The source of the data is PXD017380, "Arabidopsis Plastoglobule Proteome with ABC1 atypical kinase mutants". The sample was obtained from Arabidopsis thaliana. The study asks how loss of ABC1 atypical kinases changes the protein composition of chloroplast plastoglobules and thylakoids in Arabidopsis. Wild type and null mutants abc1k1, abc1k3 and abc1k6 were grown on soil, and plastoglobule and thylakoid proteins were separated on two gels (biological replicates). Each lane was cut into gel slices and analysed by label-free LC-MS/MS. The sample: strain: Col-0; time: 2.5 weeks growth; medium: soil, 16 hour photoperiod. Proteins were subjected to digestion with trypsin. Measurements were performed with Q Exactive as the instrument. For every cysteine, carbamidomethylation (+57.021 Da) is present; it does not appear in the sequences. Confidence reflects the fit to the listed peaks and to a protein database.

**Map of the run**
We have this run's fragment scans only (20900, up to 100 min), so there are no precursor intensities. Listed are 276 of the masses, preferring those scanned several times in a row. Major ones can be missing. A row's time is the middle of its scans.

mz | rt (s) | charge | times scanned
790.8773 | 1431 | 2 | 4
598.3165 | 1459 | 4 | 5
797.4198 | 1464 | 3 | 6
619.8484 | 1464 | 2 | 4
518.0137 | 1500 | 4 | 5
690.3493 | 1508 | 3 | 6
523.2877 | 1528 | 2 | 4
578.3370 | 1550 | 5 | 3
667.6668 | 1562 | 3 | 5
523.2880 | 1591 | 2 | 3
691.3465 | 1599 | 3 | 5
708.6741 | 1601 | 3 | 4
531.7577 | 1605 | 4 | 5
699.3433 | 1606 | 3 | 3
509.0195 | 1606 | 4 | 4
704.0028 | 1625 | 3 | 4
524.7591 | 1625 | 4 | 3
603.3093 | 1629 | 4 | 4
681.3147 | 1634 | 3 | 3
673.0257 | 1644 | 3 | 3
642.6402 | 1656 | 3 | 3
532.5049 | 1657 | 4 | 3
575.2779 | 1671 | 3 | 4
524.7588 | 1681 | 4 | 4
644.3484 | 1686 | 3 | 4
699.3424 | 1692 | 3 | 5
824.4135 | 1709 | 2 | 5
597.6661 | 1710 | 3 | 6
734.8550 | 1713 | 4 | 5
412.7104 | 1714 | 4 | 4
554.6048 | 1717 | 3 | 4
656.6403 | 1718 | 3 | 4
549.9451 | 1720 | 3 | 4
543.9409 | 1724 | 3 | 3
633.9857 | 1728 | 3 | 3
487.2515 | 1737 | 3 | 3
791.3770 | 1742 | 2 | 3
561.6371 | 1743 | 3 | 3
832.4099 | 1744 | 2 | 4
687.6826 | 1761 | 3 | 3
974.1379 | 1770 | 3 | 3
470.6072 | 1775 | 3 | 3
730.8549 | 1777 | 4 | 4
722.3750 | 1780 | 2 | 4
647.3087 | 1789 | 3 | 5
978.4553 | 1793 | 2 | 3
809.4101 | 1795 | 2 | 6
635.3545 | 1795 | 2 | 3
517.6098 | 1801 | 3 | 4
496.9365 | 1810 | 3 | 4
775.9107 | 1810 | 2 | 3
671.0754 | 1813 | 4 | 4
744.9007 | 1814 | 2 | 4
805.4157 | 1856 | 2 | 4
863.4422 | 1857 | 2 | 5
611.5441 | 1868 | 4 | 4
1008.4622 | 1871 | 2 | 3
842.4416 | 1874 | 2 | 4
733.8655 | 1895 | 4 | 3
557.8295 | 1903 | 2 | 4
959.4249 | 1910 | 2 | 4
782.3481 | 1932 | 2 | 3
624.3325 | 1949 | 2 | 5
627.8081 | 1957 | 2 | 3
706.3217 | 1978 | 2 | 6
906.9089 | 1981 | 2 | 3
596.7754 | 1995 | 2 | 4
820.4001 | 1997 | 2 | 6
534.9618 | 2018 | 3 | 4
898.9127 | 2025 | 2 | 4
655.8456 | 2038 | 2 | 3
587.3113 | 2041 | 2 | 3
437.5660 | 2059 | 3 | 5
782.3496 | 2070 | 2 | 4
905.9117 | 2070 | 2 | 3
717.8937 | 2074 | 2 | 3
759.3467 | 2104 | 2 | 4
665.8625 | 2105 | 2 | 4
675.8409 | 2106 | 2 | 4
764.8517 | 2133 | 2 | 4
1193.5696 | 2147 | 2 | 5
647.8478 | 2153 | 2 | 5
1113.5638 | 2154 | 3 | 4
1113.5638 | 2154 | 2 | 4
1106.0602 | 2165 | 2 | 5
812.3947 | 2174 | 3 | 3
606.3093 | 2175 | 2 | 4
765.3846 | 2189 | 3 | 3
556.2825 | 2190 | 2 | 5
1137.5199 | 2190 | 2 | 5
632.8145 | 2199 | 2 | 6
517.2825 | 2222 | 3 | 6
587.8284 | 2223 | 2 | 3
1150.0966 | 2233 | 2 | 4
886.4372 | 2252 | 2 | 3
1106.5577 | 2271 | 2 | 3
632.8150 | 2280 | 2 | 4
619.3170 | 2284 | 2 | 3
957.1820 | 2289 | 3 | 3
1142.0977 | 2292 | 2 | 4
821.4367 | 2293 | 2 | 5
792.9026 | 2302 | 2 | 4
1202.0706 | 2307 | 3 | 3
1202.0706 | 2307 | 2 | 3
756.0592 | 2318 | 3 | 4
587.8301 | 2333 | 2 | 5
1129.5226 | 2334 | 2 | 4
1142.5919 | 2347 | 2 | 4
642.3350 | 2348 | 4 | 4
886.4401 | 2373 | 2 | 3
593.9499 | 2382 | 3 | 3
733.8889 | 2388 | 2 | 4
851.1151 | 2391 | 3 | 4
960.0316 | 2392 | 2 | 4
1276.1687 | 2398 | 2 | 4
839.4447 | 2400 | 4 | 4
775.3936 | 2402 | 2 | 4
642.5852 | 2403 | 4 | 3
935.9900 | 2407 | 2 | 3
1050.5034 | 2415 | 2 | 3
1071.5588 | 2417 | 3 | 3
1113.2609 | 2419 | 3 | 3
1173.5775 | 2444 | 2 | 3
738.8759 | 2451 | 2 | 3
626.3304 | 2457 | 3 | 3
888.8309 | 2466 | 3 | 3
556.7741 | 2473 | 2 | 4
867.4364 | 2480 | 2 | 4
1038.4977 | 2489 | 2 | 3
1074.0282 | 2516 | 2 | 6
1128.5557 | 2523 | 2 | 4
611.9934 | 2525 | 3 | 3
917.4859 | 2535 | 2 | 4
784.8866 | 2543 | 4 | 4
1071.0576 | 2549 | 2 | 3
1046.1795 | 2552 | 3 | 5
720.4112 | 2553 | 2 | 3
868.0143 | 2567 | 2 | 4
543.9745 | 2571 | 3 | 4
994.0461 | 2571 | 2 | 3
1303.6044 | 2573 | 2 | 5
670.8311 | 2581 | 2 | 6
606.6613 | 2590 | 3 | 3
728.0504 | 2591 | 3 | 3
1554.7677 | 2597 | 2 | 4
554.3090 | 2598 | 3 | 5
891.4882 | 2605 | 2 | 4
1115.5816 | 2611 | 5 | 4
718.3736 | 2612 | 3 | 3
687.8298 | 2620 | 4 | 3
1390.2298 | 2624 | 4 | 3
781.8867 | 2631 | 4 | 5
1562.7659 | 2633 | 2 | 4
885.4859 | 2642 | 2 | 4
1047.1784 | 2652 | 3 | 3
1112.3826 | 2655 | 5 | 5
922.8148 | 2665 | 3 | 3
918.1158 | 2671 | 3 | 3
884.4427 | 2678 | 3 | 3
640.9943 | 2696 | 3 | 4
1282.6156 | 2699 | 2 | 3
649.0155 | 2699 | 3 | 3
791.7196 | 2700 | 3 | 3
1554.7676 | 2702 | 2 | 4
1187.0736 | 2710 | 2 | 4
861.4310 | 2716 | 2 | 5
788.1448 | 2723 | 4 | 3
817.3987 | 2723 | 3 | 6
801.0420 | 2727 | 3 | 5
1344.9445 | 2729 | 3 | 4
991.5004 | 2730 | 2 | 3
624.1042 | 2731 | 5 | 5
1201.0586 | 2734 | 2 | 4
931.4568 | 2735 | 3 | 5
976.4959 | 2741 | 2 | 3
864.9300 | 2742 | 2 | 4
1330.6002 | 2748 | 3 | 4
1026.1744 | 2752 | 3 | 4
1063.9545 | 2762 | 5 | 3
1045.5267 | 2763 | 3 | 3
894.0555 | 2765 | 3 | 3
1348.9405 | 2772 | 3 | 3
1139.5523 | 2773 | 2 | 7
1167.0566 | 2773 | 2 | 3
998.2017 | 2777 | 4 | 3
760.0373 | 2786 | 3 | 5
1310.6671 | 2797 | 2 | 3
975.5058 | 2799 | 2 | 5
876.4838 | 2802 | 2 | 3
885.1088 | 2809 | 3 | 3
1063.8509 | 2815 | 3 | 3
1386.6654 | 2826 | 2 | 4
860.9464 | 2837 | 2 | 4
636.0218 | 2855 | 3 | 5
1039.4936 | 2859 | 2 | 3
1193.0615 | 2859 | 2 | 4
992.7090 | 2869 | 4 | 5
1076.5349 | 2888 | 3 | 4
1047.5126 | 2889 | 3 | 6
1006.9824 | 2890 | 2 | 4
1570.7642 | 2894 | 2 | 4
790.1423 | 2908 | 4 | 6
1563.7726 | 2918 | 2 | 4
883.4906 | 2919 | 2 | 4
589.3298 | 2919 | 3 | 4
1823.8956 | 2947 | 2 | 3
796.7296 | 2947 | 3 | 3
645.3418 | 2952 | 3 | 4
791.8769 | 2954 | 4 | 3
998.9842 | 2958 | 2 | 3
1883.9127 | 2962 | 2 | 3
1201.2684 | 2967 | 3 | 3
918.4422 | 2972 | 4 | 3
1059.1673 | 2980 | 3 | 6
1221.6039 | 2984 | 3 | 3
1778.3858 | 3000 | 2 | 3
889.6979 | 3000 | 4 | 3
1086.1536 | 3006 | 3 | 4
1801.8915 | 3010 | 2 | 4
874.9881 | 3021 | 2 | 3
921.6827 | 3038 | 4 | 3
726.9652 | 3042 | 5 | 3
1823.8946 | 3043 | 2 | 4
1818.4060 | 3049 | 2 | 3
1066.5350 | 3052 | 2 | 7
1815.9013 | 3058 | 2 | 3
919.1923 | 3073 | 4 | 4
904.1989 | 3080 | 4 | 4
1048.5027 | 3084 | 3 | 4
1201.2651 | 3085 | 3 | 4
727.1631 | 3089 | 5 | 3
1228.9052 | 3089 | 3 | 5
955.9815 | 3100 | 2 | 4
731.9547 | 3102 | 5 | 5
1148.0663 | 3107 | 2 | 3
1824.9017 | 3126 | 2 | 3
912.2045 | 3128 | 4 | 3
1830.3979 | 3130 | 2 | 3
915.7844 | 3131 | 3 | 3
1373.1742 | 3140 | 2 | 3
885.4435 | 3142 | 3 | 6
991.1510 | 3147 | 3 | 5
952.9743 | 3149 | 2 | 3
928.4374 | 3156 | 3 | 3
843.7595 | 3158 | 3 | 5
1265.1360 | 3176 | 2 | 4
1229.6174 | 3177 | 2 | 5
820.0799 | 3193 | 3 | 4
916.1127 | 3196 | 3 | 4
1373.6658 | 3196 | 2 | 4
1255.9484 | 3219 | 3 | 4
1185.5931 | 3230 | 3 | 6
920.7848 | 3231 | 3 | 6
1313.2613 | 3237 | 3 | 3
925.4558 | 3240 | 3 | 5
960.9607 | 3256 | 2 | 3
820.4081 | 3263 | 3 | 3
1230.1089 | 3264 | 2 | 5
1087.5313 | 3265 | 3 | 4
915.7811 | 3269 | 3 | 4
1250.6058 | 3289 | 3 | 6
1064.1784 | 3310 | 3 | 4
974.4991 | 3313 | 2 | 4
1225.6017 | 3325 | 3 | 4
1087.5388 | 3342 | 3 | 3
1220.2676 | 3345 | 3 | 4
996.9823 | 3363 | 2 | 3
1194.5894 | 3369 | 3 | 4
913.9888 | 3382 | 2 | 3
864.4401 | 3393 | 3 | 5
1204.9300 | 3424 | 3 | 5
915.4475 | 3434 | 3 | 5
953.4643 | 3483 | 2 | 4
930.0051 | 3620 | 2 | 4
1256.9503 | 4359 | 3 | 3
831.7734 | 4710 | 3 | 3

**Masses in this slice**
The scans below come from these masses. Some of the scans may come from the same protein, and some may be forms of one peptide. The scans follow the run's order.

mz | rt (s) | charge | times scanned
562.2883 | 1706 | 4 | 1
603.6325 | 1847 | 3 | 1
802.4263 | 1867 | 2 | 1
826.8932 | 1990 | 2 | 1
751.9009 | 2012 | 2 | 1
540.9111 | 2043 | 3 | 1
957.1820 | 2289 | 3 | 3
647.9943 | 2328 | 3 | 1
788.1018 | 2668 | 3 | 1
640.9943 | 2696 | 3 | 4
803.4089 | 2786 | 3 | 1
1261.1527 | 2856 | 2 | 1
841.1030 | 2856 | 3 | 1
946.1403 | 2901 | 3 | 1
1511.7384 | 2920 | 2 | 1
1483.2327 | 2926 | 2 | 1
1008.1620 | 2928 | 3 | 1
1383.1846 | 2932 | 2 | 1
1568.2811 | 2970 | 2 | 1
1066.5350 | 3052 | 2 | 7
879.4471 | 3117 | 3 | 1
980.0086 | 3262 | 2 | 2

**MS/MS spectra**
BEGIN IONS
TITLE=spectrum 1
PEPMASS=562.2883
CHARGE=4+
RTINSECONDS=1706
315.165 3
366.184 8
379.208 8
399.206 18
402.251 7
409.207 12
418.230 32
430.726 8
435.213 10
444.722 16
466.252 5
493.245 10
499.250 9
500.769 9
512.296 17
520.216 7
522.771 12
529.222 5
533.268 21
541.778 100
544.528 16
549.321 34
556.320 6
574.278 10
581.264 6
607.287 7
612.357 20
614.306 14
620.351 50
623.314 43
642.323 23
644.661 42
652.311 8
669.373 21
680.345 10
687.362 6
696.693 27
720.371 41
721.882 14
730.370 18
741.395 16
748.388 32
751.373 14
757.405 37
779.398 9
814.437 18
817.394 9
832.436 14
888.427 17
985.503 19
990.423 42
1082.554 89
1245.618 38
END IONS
Top candidate: ASGVAHEVHIYPGNGHAFLNR (secure, 99%)
From: Alpha/beta-Hydrolases superfamily protein (At2g32520, A0A1P8AZN3)
Fragment ions: 402.251: y3 +LNR, 549.321: y4 +F, 620.351: y5 +A, 757.405: y6 +H, 379.208: y6^2, 814.437: y7 +G, 985.503: y9 +GN, 493.245: y9^2, 1082.554: y10 +P, 541.778: y10^2, 1245.618: y11 +Y, 623.314: y11^2, 748.388: y13^2 +HI, 499.250: y13^3, 644.661: y17^3, 696.693: y19^3 +GV, 522.771: y19^4, 544.528: y20^4 +S, 315.165: b4, 652.311: b7 +AHE, 751.373: b8 +V, 888.427: b9 +H, 444.722: b9^2, 399.206: y7-NH3^2, 533.268: y10-NH3^2

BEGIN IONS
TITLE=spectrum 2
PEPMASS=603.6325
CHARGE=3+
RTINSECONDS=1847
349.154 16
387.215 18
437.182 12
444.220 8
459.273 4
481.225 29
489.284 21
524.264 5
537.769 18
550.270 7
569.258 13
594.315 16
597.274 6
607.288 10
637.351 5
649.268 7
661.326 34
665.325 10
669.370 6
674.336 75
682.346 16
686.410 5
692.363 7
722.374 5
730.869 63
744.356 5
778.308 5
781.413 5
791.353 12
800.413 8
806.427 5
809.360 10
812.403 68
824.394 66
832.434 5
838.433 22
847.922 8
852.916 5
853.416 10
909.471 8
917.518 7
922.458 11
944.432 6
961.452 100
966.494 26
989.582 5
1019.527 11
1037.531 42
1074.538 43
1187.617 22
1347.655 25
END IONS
Top candidate: NAYICLIHYGDGEKR (secure, 99%)
From: Large ribosomal subunit protein uL2cz/uL2cy (rpl2-A, P56791)
Fragment ions: 489.284: y4, 661.326: y6 +GD, 824.394: y7 +Y, 961.452: y8 +H, 481.225: y8^2, 1074.538: y9 +I, 537.769: y9^2, 1187.617: y10 +L, 594.315: y10^2, 1347.655: y11 +C, 674.336: y11^2, 730.869: y12^2 +I, 812.403: y13^2 +Y, 847.922: y14^2 +A, 349.154: b3 +NAY, 944.432: y8-NH3, 665.325: y11-H2O^2, 444.220: b4-H2O, 809.360: b14-NH3^2, 524.264: internal CLIH, 550.270: internal YICL
Another precursor seems to contribute: AVAGAGVLSGYDK (2+), giving 569.258: y5, 682.346: y6, 781.413: y7, 838.433: y8, 909.471: y9, 966.494: y10, 1037.531: y11

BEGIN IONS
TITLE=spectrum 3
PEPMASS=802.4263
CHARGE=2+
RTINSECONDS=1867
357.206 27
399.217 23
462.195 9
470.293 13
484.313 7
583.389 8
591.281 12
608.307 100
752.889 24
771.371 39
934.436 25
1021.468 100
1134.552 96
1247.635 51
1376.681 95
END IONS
Top candidate: VKEILSYYPSNYK (secure, 99%)
From: NADH dehydrogenase [ubiquinone] flavoprotein 2, mitochondrial (At4g02580, O22769)
Fragment ions: 608.307: y5, 771.371: y6 +Y, 934.436: y7 +Y, 1021.468: y8 +S, 1134.552: y9 +L, 1247.635: y10 +I, 1376.681: y11 +E, 752.889: y12^2 +K, 583.389: b5, 591.281: y5-NH3, 484.313: internal KEIL

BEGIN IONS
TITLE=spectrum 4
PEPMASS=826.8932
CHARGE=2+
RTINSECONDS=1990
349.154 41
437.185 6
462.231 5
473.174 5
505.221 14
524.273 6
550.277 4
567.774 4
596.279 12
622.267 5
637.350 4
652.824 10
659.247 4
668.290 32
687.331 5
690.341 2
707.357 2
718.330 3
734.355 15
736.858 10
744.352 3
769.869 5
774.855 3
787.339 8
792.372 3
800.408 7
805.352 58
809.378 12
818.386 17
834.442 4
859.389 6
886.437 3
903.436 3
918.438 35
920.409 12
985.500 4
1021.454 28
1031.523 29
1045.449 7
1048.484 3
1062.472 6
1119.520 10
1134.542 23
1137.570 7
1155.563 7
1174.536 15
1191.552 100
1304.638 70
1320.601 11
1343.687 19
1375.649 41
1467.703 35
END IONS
Compared with scan 2, the neutral mass is about 156.10 Da lighter. Shared peaks include that scan's b3. Moved by the same mass: scan 2's y6 to 505.221 (y5 here), y7 to 668.290 (y6 here), y8 to 805.352 (y7 here), y9 to 918.438 (y8 here), y10 to 1031.523 (y9 here).
Top candidate: NAYICLIHYGDGEK (secure, 99%)
From: Large ribosomal subunit protein uL2cz/uL2cy (rpl2-A, P56791)
Fragment ions: 505.221: y5, 668.290: y6 +Y, 805.352: y7 +H, 918.438: y8 +I, 1031.523: y9 +L, 1191.552: y10 +C, 596.279: y10^2, 1304.638: y11 +I, 652.824: y11^2, 1467.703: y12 +Y, 734.355: y12^2, 769.869: y13^2 +A, 349.154: b3 +NAY, 462.231: b4 +I, 622.267: b5 +C, 985.500: b8 +LIH, 1320.601: b11 +YGD, 787.339: y7-H2O, 1174.536: y10-NH3, 718.330: b6-NH3, 818.386: p-NH3^2, 437.185: internal YIC

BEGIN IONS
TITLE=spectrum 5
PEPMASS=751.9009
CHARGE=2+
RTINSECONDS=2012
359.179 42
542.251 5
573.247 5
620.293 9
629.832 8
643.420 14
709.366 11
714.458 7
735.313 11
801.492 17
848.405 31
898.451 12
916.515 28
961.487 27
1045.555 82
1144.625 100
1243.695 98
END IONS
Top candidate: CVVVEDSAIGLAAAK (secure, 99%)
From: CBBY-like protein (CBBY, Q94K71)
Fragment ions: 643.420: y7, 714.458: y8 +A, 801.492: y9 +S, 916.515: y10 +D, 1045.555: y11 +E, 1144.625: y12 +V, 1243.695: y13 +V, 359.179: b3 +CVV
Another precursor seems to contribute: EDPSLILDTQDKE (2+), giving 542.251: b5, 620.293: y5, 848.405: y7, 961.487: y8

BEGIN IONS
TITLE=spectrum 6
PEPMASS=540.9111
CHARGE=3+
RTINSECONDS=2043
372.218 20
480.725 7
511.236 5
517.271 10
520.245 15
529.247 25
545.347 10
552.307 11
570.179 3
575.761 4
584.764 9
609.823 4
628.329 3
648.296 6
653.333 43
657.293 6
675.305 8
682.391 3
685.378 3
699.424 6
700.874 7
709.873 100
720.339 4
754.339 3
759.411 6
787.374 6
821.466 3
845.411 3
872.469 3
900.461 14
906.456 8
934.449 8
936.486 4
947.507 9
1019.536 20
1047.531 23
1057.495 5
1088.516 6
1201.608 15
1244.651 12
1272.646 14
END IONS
Top candidate: DGVYEPDFEKLER and an aluminium ion in place of three protons (+23.958 Da), position not fixed by the fragments (uncertain, 40%); or something else (uncertain, 60%)
From: Chlorophyll a-b binding protein, chloroplastic (AN1_LOCUS1714, A0A654EA44), if the peptide is right
Fragment ions: 545.347: y4, 845.411: y6 +FE(+23.96), 480.725: y7^2 +D, 1057.495: y8 +P, 529.247: y8^2, 675.305: y10^2 +YE, 520.245: y8-H2O^2, 584.764: y9-H2O^2

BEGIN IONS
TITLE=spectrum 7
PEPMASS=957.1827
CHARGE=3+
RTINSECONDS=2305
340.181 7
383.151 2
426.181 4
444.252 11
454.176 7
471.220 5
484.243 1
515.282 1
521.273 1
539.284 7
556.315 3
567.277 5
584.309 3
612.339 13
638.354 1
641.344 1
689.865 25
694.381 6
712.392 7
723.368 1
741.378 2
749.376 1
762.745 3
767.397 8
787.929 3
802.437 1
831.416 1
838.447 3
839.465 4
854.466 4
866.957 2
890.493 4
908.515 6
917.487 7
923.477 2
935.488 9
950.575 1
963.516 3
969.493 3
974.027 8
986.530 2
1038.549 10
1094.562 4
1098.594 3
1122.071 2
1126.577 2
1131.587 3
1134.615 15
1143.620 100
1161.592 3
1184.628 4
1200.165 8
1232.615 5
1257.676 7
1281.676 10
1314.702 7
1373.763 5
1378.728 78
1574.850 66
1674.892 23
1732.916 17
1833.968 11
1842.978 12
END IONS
Top candidate: GLANDLPLELTGTPVPPSKDIEPAPEAK (secure, 99%)
From: Allene oxide cyclase 2, chloroplastic (AOC2, Q9LS02)
Fragment ions: 444.252: y4, 515.282: y5 +A, 612.339: y6 +P, 741.378: y7 +E, 854.466: y8 +I, 969.493: y9 +D, 1184.628: y11 +SK, 1281.676: y12 +P, 641.344: y12^2, 1378.728: y13 +P, 689.865: y13^2, 1574.850: y15 +PV, 787.929: y15^2, 838.447: y16^2 +T, 1732.916: y17 +G, 866.957: y17^2, 1833.968: y18 +T, 917.487: y18^2, 974.027: y19^2 +L, 1038.549: y20^2 +E, 1143.620: y22^2 +PL, 1200.165: y23^2 +L, 1257.676: y24^2 +D, 1314.702: y25^2 +N, 471.220: b5, 584.309: b6 +L, 923.477: b9 +PLE, 723.368: y7-H2O, 1134.615: y22-H2O^2, 567.277: b6-NH3, 556.315: a6, 638.354: internal PPSKDI

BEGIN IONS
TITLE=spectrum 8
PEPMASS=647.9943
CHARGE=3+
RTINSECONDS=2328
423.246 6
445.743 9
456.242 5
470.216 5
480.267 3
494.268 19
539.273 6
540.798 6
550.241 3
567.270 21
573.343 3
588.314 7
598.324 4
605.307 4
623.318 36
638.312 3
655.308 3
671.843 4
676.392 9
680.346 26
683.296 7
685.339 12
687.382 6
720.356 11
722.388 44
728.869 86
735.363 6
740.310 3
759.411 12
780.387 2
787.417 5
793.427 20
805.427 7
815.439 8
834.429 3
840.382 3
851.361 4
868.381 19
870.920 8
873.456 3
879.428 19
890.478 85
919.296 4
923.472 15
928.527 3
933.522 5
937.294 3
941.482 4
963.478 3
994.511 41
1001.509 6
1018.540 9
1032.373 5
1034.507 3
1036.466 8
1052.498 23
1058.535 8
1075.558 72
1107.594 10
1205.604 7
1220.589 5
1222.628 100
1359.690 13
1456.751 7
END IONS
Top candidate: unidentified

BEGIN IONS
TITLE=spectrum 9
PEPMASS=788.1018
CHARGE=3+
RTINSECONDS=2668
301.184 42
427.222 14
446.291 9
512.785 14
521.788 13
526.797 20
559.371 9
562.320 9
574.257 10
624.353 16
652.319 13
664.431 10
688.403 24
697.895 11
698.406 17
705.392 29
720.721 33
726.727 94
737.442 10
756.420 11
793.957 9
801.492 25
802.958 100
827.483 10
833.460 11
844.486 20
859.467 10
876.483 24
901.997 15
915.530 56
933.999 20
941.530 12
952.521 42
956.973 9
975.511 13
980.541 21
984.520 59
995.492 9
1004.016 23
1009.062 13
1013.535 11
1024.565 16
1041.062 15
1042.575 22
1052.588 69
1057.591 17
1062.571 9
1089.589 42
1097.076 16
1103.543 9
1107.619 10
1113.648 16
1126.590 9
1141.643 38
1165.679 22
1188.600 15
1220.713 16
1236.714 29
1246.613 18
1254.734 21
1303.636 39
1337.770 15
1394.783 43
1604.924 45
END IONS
Top candidate: ALPLTDM(+15.99)PLGTAIHNIEITLGR (secure, 99%)
From: Large ribosomal subunit protein uL2cz/uL2cy (rpl2-A, P56791)
Fragment ions: 688.403: y6, 801.492: y7 +I, 915.530: y8 +N, 1052.588: y9 +H, 526.797: y9^2, 1165.679: y10 +I, 1236.714: y11 +A, 1337.770: y12 +T, 1394.783: y13 +G, 697.895: y13^2, 1604.924: y15 +PL, 802.958: y15^2, 876.483: y16^2 +M(+15.99), 933.999: y17^2 +D, 984.520: y18^2 +T, 1041.062: y19^2 +L, 1089.589: y20^2 +P, 726.727: y20^3, 1126.590: b11, 793.957: y15-H2O^2, 844.486: y16-CH4SO^2, 901.997: y17-CH4SO^2, 952.521: y18-CH4SO^2, 975.511: y18-H2O^2, 1009.062: y19-CH4SO^2, 1057.591: y20-CH4SO^2, 427.222: internal PLTD, 574.257: internal PLTDM(+15.99)

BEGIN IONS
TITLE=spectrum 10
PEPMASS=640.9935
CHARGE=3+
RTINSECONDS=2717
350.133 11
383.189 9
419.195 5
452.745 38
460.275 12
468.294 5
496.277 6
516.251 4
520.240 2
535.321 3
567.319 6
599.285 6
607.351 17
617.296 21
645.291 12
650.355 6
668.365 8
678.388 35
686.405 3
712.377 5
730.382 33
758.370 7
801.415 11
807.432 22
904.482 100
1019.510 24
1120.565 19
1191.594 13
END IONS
Top candidate: SFDPLGLATDPEAFAELK (secure, 99%)
From: Chlorophyll a-b binding protein 2, chloroplastic (LHCB1.1, P0CJ48) (or a close relative)
Fragment ions: 460.275: y4, 607.351: y5 +F, 678.388: y6 +A, 807.432: y7 +E, 904.482: y8 +P, 452.745: y8^2, 1019.510: y9 +D, 1120.565: y10 +T, 1191.594: y11 +A, 350.133: b3 +SFD, 617.296: b6 +PLG, 730.382: b7 +L, 801.415: b8 +A, 599.285: b6-H2O, 712.377: b7-H2O, 419.195: internal EAFA, 516.251: internal PEAFA, 645.291: internal PEAFAE

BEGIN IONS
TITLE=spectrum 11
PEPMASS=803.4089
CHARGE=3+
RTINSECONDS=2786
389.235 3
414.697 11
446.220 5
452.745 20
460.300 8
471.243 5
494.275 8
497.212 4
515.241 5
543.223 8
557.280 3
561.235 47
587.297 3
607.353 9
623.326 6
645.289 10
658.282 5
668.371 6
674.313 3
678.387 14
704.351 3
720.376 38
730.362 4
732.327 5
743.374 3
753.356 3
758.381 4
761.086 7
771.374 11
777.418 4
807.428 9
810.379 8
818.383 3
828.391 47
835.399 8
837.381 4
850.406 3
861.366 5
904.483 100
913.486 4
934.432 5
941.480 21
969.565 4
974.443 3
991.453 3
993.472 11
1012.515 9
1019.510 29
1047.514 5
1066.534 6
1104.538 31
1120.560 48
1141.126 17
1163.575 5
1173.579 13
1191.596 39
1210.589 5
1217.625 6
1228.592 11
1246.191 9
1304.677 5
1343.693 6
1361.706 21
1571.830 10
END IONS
Against scan 10, this peptide measures about 487.25 Da heavier. Shared peaks include scan 10's y5, y6, y7, y8, y8^2, y9, y10 and y11. Moved by the same mass: that scan's b3 to 837.381 (b8 here), b6 to 1104.538 (b11 here), b7 to 1217.625 (b12 here).
Top candidate: LYPGGSFDPLGLATDPEAFAELK (secure, 99%)
From: Chlorophyll a-b binding protein 2, chloroplastic (LHCB1.1, P0CJ48) (or a close relative)
Fragment ions: 389.235: y3 +ELK, 607.353: y5 +FA, 678.387: y6 +A, 807.428: y7 +E, 904.483: y8 +P, 452.745: y8^2, 1019.510: y9 +D, 1120.560: y10 +T, 1191.596: y11 +A, 1304.677: y12 +L, 1361.706: y13 +G, 1571.830: y15 +PL, 1066.534: y21^2, 837.381: b8, 934.432: b9 +P, 1047.514: b10 +L, 1104.538: b11 +G, 1217.625: b12 +L, 1173.579: y11-H2O, 587.297: y11-H2O^2, 1343.693: y13-H2O, 777.418: y15-H2O^2, 557.280: b6-H2O, 704.351: b7-H2O, 561.235: internal PGGSFD, 645.289: internal PEAFAE

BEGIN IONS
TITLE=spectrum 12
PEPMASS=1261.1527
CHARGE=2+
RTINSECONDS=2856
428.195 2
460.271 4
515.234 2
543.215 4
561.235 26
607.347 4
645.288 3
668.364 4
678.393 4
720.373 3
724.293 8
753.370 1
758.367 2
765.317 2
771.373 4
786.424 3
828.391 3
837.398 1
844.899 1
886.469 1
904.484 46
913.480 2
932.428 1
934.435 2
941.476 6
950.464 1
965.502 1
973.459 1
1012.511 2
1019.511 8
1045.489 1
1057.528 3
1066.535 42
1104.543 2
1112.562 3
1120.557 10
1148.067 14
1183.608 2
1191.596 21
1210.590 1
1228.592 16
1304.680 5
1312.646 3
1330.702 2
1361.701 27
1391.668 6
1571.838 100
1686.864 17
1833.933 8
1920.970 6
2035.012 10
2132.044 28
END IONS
Relative to scan 11, the neutral mass is about 113.09 Da heavier. Recurring here: that scan's y8, y9, y10, y11, y12, y13, y15 and y21^2. Shifted by that mass: scan 11's b8 to 950.464 (b9 here), b12 to 1330.702 (b13 here).
Top candidate: LLYPGGSFDPLGLATDPEAFAELK (secure, 99%)
From: Chlorophyll a-b binding protein 2, chloroplastic (LHCB1.1, P0CJ48) (or a close relative)
Fragment ions: 607.347: y5, 904.484: y8 +PEA, 1019.511: y9 +D, 1120.557: y10 +T, 1191.596: y11 +A, 1304.680: y12 +L, 1361.701: y13 +G, 1571.838: y15 +PL, 786.424: y15^2, 1686.864: y16 +D, 1833.933: y17 +F, 1920.970: y18 +S, 2035.012: y20 +GG, 1066.535: y21^2 +P, 1148.067: y22^2 +Y, 950.464: b9, 1330.702: b13, 886.469: y8-H2O, 1057.528: y21-H2O^2, 561.235: internal PGGSFD, 645.288: internal PEAFAE

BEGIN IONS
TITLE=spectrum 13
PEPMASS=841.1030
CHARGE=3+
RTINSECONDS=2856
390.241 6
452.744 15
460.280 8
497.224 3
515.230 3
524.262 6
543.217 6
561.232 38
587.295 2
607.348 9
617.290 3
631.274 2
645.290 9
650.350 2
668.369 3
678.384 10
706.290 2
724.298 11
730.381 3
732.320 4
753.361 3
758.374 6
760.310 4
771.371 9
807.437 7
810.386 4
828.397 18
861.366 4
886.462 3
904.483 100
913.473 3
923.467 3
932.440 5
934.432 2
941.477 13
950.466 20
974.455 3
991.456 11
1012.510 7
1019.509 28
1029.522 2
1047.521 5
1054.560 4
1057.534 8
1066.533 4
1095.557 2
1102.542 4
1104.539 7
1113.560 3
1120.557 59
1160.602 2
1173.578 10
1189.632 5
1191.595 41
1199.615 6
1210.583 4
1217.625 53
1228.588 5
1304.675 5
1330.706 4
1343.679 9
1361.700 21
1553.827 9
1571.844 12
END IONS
The same neutral mass as scan 12, at another charge and at about the same time. Shared peaks include that scan's y8, y9, y10, y11, y12, y13, y15 and y21^2.
Top candidate: LLYPGGSFDPLGLATDPEAFAELK (secure, 99%)
From: Chlorophyll a-b binding protein 2, chloroplastic (LHCB1.1, P0CJ48) (or a close relative)
Fragment ions: 460.280: y4, 607.348: y5 +F, 678.384: y6 +A, 904.483: y8 +PE, 452.744: y8^2, 1019.509: y9 +D, 1120.557: y10 +T, 1191.595: y11 +A, 1304.675: y12 +L, 1361.700: y13 +G, 1571.844: y15 +PL, 1066.533: y21^2, 390.241: b3 +LLY, 950.466: b9, 1047.521: b10 +P, 1160.602: b11 +L, 1217.625: b12 +G, 1330.706: b13 +L, 1102.542: y10-H2O, 1173.578: y11-H2O, 587.295: y11-H2O^2, 1343.679: y13-H2O, 1553.827: y15-H2O, 1057.534: y21-H2O^2, 1199.615: b12-H2O, 1189.632: a12, 561.232: internal PGGSFD, 645.290: internal PEAFAE

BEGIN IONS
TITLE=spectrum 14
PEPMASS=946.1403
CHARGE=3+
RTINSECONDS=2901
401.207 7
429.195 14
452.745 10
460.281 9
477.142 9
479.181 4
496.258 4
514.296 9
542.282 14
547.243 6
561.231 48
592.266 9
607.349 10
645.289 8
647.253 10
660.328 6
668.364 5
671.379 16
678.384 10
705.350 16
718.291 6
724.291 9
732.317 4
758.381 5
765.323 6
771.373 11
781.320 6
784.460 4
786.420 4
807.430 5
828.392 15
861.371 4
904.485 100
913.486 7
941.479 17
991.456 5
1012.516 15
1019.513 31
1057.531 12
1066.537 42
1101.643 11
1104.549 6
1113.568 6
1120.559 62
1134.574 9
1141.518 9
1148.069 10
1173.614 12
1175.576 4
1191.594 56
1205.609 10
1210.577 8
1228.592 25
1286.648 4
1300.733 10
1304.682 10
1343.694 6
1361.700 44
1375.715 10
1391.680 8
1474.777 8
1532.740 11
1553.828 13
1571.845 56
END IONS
Against scan 12, the neutral mass is about 315.11 Da heavier. The peaks in common include scan 12's y10, y11, y12, y13, y15, y15^2, y21^2 and y22^2.
Top candidate: AEDLLYPGGSFDPLGLATDPEAFAELK (secure, 99%)
From: Chlorophyll a-b binding protein 2, chloroplastic (LHCB1.1, P0CJ48) (or a close relative)
Fragment ions: 460.281: y4, 607.349: y5 +F, 678.384: y6 +A, 807.430: y7 +E, 904.485: y8 +P, 452.745: y8^2, 1019.513: y9 +D, 1120.559: y10 +T, 1191.594: y11 +A, 1304.682: y12 +L, 1361.700: y13 +G, 1474.777: y14 +L, 1571.845: y15 +P, 786.420: y15^2, 1066.537: y21^2, 1148.069: y22^2 +Y, 429.195: b4, 542.282: b5 +L, 705.350: b6 +Y, 1532.740: b15, 1343.694: y13-H2O, 1553.828: y15-H2O, 1057.531: y21-H2O^2, 401.207: a4, 561.231: internal PGGSFD, 645.289: internal PEAFAE

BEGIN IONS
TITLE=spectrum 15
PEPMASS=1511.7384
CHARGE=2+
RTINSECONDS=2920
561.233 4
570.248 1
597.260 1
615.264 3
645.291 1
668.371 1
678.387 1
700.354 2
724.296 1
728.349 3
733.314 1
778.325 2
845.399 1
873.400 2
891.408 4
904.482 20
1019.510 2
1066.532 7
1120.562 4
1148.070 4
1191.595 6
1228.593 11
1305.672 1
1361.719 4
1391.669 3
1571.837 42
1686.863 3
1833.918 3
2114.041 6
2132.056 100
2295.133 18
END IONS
Compared with scan 14, this peptide measures about 186.06 Da heavier. Shared peaks include that scan's y8, y9, y10, y11, y13, y15, y21^2 and y22^2. Moved by the same mass: that scan's b4 to 615.264 (b6 here), b5 to 728.349 (b7 here), b6 to 891.408 (b8 here).
Top candidate: GEAEDLLYPGGSFDPLGLATDPEAFAELK (probable, 90%)
From: Chlorophyll a-b binding protein 2, chloroplastic (LHCB1.1, P0CJ48) (or a close relative)
Fragment ions: 678.387: y6, 904.482: y8 +PE, 1019.510: y9 +D, 1120.562: y10 +T, 1191.595: y11 +A, 1361.719: y13 +GL, 1571.837: y15 +PL, 1686.863: y16 +D, 1833.918: y17 +F, 2132.056: y21, 1066.532: y21^2, 2295.133: y22 +Y, 1148.070: y22^2, 615.264: b6, 728.349: b7 +L, 891.408: b8 +Y, 2114.041: y21-H2O, 597.260: b6-H2O, 873.400: b8-H2O, 700.354: a7, 561.233: internal PGGSFD, 645.291: internal PEAFAE

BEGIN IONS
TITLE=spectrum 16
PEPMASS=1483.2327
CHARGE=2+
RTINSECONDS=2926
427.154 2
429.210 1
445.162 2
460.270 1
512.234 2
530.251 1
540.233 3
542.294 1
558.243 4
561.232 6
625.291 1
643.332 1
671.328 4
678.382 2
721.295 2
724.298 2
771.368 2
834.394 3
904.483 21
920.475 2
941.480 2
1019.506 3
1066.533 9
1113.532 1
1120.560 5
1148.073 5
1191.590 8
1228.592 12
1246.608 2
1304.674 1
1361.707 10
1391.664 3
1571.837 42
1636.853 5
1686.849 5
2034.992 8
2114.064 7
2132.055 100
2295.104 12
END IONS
Compared with scan 15, this peptide measures about 57.01 Da lighter. Recurring here: that scan's y11, y13, y15, y16, y21, y21^2, y22 and y22^2. Shifted by that mass: that scan's b6 to 558.243 (b5 here), b7 to 671.328 (b6 here), b8 to 834.394 (b7 here).
Top candidate: EAEDLLYPGGSFDPLGLATDPEAFAELK (secure, 99%)
From: Chlorophyll a-b binding protein 2, chloroplastic (LHCB1.1, P0CJ48) (or a close relative)
Fragment ions: 460.270: y4, 678.382: y6 +AF, 904.483: y8 +PE, 1019.506: y9 +D, 1120.560: y10 +T, 1191.590: y11 +A, 1304.674: y12 +L, 1361.707: y13 +G, 1571.837: y15 +PL, 1686.849: y16 +D, 2034.992: y20, 2132.055: y21 +P, 1066.533: y21^2, 2295.104: y22 +Y, 1148.073: y22^2, 445.162: b4, 558.243: b5 +L, 671.328: b6 +L, 834.394: b7 +Y, 2114.064: y21-H2O, 427.154: b4-H2O, 540.233: b5-H2O, 643.332: a6, 561.232: internal PGGSFD

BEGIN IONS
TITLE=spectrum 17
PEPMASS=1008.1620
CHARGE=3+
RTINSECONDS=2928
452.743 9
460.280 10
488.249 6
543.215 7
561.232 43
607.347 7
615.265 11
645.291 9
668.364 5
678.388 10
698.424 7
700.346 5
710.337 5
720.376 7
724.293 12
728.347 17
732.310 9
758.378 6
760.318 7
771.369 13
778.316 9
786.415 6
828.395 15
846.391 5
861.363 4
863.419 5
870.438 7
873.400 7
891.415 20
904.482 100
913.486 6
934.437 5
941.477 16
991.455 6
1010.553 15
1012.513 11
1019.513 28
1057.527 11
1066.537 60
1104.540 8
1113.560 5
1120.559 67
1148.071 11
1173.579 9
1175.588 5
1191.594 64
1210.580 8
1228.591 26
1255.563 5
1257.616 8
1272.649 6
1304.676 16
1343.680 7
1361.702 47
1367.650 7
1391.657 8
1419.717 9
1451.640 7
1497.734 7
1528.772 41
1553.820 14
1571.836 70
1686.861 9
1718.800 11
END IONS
Same neutral mass as scan 15, in a different charge state and at about the same time. Recurring here: scan 15's y9, y10, y11, y13, y15, y16, y21^2 and y22^2.
Top candidate: GEAEDLLYPGGSFDPLGLATDPEAFAELK (secure, 99%)
From: Chlorophyll a-b binding protein 2, chloroplastic (LHCB1.1, P0CJ48) (or a close relative)
Fragment ions: 460.280: y4, 607.347: y5 +F, 678.388: y6 +A, 904.482: y8 +PE, 452.743: y8^2, 1019.513: y9 +D, 1120.559: y10 +T, 1191.594: y11 +A, 1304.676: y12 +L, 1361.702: y13 +G, 1571.836: y15 +PL, 786.415: y15^2, 1686.861: y16 +D, 1066.537: y21^2, 1148.071: y22^2 +Y, 615.265: b6, 728.347: b7 +L, 891.415: b8 +Y, 1451.640: b14, 1718.800: b17 +PLG, 1173.579: y11-H2O, 1343.680: y13-H2O, 1553.820: y15-H2O, 1057.527: y21-H2O^2, 710.337: b7-H2O, 873.400: b8-H2O, 863.419: a8, 561.232: internal PGGSFD, 645.291: internal PEAFAE

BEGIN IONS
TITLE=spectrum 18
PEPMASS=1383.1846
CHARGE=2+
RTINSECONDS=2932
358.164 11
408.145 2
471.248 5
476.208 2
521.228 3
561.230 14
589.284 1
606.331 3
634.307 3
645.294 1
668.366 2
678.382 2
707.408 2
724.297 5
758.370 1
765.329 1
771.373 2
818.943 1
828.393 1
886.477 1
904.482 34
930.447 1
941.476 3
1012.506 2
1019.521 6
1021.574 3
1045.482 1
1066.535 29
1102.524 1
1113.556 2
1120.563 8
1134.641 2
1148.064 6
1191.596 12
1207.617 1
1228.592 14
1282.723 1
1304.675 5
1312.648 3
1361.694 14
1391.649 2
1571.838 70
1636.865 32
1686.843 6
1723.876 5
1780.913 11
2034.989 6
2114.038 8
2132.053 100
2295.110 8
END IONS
Relative to scan 14, the neutral mass is about 71.04 Da lighter. Recurring here: that scan's y9, y10, y11, y12, y13, y15, y21^2 and y22^2. Shifted by that mass: that scan's b5 to 471.248 (b4 here), b6 to 634.307 (b5 here).
Top candidate: EDLLYPGGSFDPLGLATDPEAFAELK (secure, 99%)
From: Chlorophyll a-b binding protein 2, chloroplastic (LHCB1.1, P0CJ48) (or a close relative)
Fragment ions: 678.382: y6, 904.482: y8 +PE, 1019.521: y9 +D, 1120.563: y10 +T, 1191.596: y11 +A, 1304.675: y12 +L, 1361.694: y13 +G, 1571.838: y15 +PL, 1686.843: y16 +D, 2034.989: y20, 2132.053: y21 +P, 1066.535: y21^2, 2295.110: y22 +Y, 1148.064: y22^2, 358.164: b3 +EDL, 471.248: b4 +L, 634.307: b5 +Y, 886.477: y8-H2O, 1102.524: y10-H2O, 2114.038: y21-H2O, 561.230: internal PGGSFD

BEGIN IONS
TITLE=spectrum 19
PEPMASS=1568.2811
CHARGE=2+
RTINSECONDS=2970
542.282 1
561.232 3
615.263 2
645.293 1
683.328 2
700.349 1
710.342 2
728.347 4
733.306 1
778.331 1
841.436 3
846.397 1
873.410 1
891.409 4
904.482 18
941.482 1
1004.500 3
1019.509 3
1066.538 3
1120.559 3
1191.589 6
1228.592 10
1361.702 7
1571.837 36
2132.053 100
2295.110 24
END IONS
Relative to scan 17, the neutral mass is about 113.08 Da heavier. Recurring here: scan 17's y8, y9, y10, y11, y13, y15 and y21^2. Shifted by that mass: scan 17's b6 to 728.347 (b7 here), b7 to 841.436 (b8 here), b8 to 1004.500 (b9 here).
Top candidate: LGEAEDLLYPGGSFDPLGLATDPEAFAELK (probable, 90%)
From: Chlorophyll a-b binding protein 2, chloroplastic (LHCB1.1, P0CJ48) (or a close relative)
Fragment ions: 904.482: y8, 1019.509: y9 +D, 1120.559: y10 +T, 1191.589: y11 +A, 1361.702: y13 +GL, 1571.837: y15 +PL, 2132.053: y21, 1066.538: y21^2, 2295.110: y22 +Y, 615.263: b6, 728.347: b7 +L, 841.436: b8 +L, 1004.500: b9 +Y, 710.342: b7-H2O, 561.232: internal PGGSFD, 645.293: internal PEAFAE

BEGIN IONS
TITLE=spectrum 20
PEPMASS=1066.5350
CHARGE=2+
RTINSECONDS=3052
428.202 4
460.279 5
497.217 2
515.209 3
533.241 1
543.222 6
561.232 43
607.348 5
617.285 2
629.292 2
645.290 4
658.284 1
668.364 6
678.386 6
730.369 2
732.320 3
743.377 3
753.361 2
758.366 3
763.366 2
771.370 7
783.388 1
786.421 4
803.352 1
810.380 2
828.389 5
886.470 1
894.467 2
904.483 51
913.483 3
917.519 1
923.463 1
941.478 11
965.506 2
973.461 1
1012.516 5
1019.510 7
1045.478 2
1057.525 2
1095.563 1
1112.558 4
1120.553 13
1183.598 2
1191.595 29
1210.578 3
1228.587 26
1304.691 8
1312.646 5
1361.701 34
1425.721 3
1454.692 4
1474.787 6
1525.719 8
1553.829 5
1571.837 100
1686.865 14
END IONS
Relative to scan 10, this peptide measures about 211.10 Da heavier. Recurring here: that scan's y4, y5, y6, y8, y9, y10 and y11. Shifted by that mass: scan 10's b3 to 561.232 (b6 here), b6 to 828.389 (b9 here), b7 to 941.478 (b10 here), b8 to 1012.516 (b11 here).
Top candidate: PGGSFDPLGLATDPEAFAELK (secure, 99%)
From: Chlorophyll a-b binding protein 2, chloroplastic (LHCB1.1, P0CJ48) (or a close relative)
Fragment ions: 460.279: y4, 607.348: y5 +F, 678.386: y6 +A, 904.483: y8 +PE, 1019.510: y9 +D, 1120.553: y10 +T, 1191.595: y11 +A, 1304.691: y12 +L, 1361.701: y13 +G, 1474.787: y14 +L, 1571.837: y15 +P, 786.421: y15^2, 1686.865: y16 +D, 561.232: b6, 658.284: b7 +P, 771.370: b8 +L, 828.389: b9 +G, 941.478: b10 +L, 1012.516: b11 +A, 1228.587: b13 +TD, 1454.692: b15 +PE, 1525.719: b16 +A, 886.470: y8-H2O, 1553.829: y15-H2O, 543.222: b6-H2O, 753.361: b8-H2O, 810.380: b9-H2O, 923.463: b10-H2O, 1210.578: b13-H2O, 533.241: a6, 743.377: a8, 913.483: a10, 1057.525: p-H2O^2, 645.290: internal PEAFAE

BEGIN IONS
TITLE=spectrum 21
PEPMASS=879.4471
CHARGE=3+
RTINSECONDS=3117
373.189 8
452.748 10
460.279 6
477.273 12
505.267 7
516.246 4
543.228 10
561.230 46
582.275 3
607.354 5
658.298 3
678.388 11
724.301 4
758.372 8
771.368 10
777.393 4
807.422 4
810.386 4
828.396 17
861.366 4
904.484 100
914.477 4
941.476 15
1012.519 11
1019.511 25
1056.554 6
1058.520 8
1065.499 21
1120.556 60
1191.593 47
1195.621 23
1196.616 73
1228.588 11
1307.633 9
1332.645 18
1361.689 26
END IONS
Against scan 12, this peptide measures about 115.03 Da heavier. Recurring here: scan 12's y5, y8, y9, y10, y11 and y13. Shifted by that mass: that scan's b9 to 1065.499 (b10 here).
Top candidate: DLLYPGGSFDPLGLATDPEAFAELK (secure, 99%)
From: Chlorophyll a-b binding protein 2, chloroplastic (LHCB1.1, P0CJ48) (or a close relative)
Fragment ions: 460.279: y4, 607.354: y5 +F, 678.388: y6 +A, 807.422: y7 +E, 904.484: y8 +P, 452.748: y8^2, 1019.511: y9 +D, 1120.556: y10 +T, 1191.593: y11 +A, 1361.689: y13 +GL, 505.267: b4, 1065.499: b10, 1332.645: b13 +PLG, 1195.621: y23-H2O^2, 477.273: a4, 516.246: internal PEAFA, 561.230: internal PGGSFD

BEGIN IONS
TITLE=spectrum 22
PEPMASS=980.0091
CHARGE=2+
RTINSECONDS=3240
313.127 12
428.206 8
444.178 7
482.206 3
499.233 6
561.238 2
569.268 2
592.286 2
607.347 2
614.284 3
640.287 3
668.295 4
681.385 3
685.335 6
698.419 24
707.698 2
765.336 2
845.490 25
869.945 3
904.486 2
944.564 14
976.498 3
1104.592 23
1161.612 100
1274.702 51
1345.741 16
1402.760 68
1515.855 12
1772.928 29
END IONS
Top candidate: VSPGSEGLLFHPYLTGER (uncertain, 60%); or something else (uncertain, 40%)
From: Vacuolar protein sorting-associated protein 29 (AXX17_ATUG04900, A0A178U5Y7), if the peptide is right
Fragment ions: 1345.741: y11, 1402.760: y12 +G, 1772.928: y16, 614.284: b7

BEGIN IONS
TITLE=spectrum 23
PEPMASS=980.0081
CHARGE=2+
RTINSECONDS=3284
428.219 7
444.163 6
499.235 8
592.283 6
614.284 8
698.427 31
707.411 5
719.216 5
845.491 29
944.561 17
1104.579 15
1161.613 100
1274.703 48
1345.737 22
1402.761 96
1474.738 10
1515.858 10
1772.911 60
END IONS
Top candidate: VSPGSEGLLFHPYLTGER (uncertain, 60%); or something else (uncertain, 40%)
From: Vacuolar protein sorting-associated protein 29 (AXX17_ATUG04900, A0A178U5Y7), if the peptide is right
Fragment ions: 1345.737: y11, 1402.761: y12 +G, 1772.911: y16, 428.219: b5, 614.284: b7 +EG

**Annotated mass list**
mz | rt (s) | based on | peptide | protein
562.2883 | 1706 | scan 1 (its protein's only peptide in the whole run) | ASGVAHEVHIYPGNGHAFLNR | Alpha/beta-Hydrolases superfamily protein (A0A1P8AZN3) (rests on one peptide)
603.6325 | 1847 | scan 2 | NAYICLIHYGDGEKR | rpl2-A
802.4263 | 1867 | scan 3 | VKEILSYYPSNYK | At4g02580
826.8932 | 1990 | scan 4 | NAYICLIHYGDGEK | rpl2-A
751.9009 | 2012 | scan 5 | CVVVEDSAIGLAAAK | CBBY
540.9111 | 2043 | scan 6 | DGVYEPDFEKLER and an aluminium ion in place of three protons (+23.958 Da), position not fixed by the fragments (only a guess) | Chlorophyll a-b binding protein, chloroplastic (A0A654EA44), if the peptide is right
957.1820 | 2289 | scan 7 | GLANDLPLELTGTPVPPSKDIEPAPEAK | AOC2
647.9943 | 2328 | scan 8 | no label | -
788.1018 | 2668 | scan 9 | ALPLTDM(+15.99)PLGTAIHNIEITLGR | rpl2-A
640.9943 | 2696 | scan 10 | SFDPLGLATDPEAFAELK | LHCB1.1 (or a close relative)
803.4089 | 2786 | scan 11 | LYPGGSFDPLGLATDPEAFAELK | LHCB1.1 (or a close relative)
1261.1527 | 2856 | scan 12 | LLYPGGSFDPLGLATDPEAFAELK | LHCB1.1 (or a close relative)
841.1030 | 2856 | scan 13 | LLYPGGSFDPLGLATDPEAFAELK | LHCB1.1 (or a close relative)
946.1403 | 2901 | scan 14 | AEDLLYPGGSFDPLGLATDPEAFAELK | LHCB1.1 (or a close relative)
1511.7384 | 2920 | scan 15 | GEAEDLLYPGGSFDPLGLATDPEAFAELK | LHCB1.1 (or a close relative)
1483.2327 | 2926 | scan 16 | EAEDLLYPGGSFDPLGLATDPEAFAELK | LHCB1.1 (or a close relative)
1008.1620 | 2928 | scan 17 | GEAEDLLYPGGSFDPLGLATDPEAFAELK | LHCB1.1 (or a close relative)
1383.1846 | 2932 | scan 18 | EDLLYPGGSFDPLGLATDPEAFAELK | LHCB1.1 (or a close relative)
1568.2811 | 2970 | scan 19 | LGEAEDLLYPGGSFDPLGLATDPEAFAELK | LHCB1.1 (or a close relative)
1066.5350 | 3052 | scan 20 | PGGSFDPLGLATDPEAFAELK | LHCB1.1 (or a close relative)
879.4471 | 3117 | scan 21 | DLLYPGGSFDPLGLATDPEAFAELK | LHCB1.1 (or a close relative)
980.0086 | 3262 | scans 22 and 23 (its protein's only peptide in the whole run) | VSPGSEGLLFHPYLTGER (uncertain) | Vacuolar protein sorting-associated protein 29 (A0A178U5Y7), if the peptide is right (rests on one peptide)

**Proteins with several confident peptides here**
- Scans 2, 4 and 9: 3 peptides of Large ribosomal subunit protein uL2cz/uL2cy (rpl2-A, P56791). These scans cover residues 86-100 and 127-148 of its 274 residues.
- Scans 10, 11, 12, 13, 14, 15, 16, 17, 18, 19, 20 and 21: 10 peptides of Chlorophyll a-b binding protein 2, chloroplastic (LHCB1.1, P0CJ48). These scans cover residues 183-212 of its 267 residues. Each could also come from a close relative.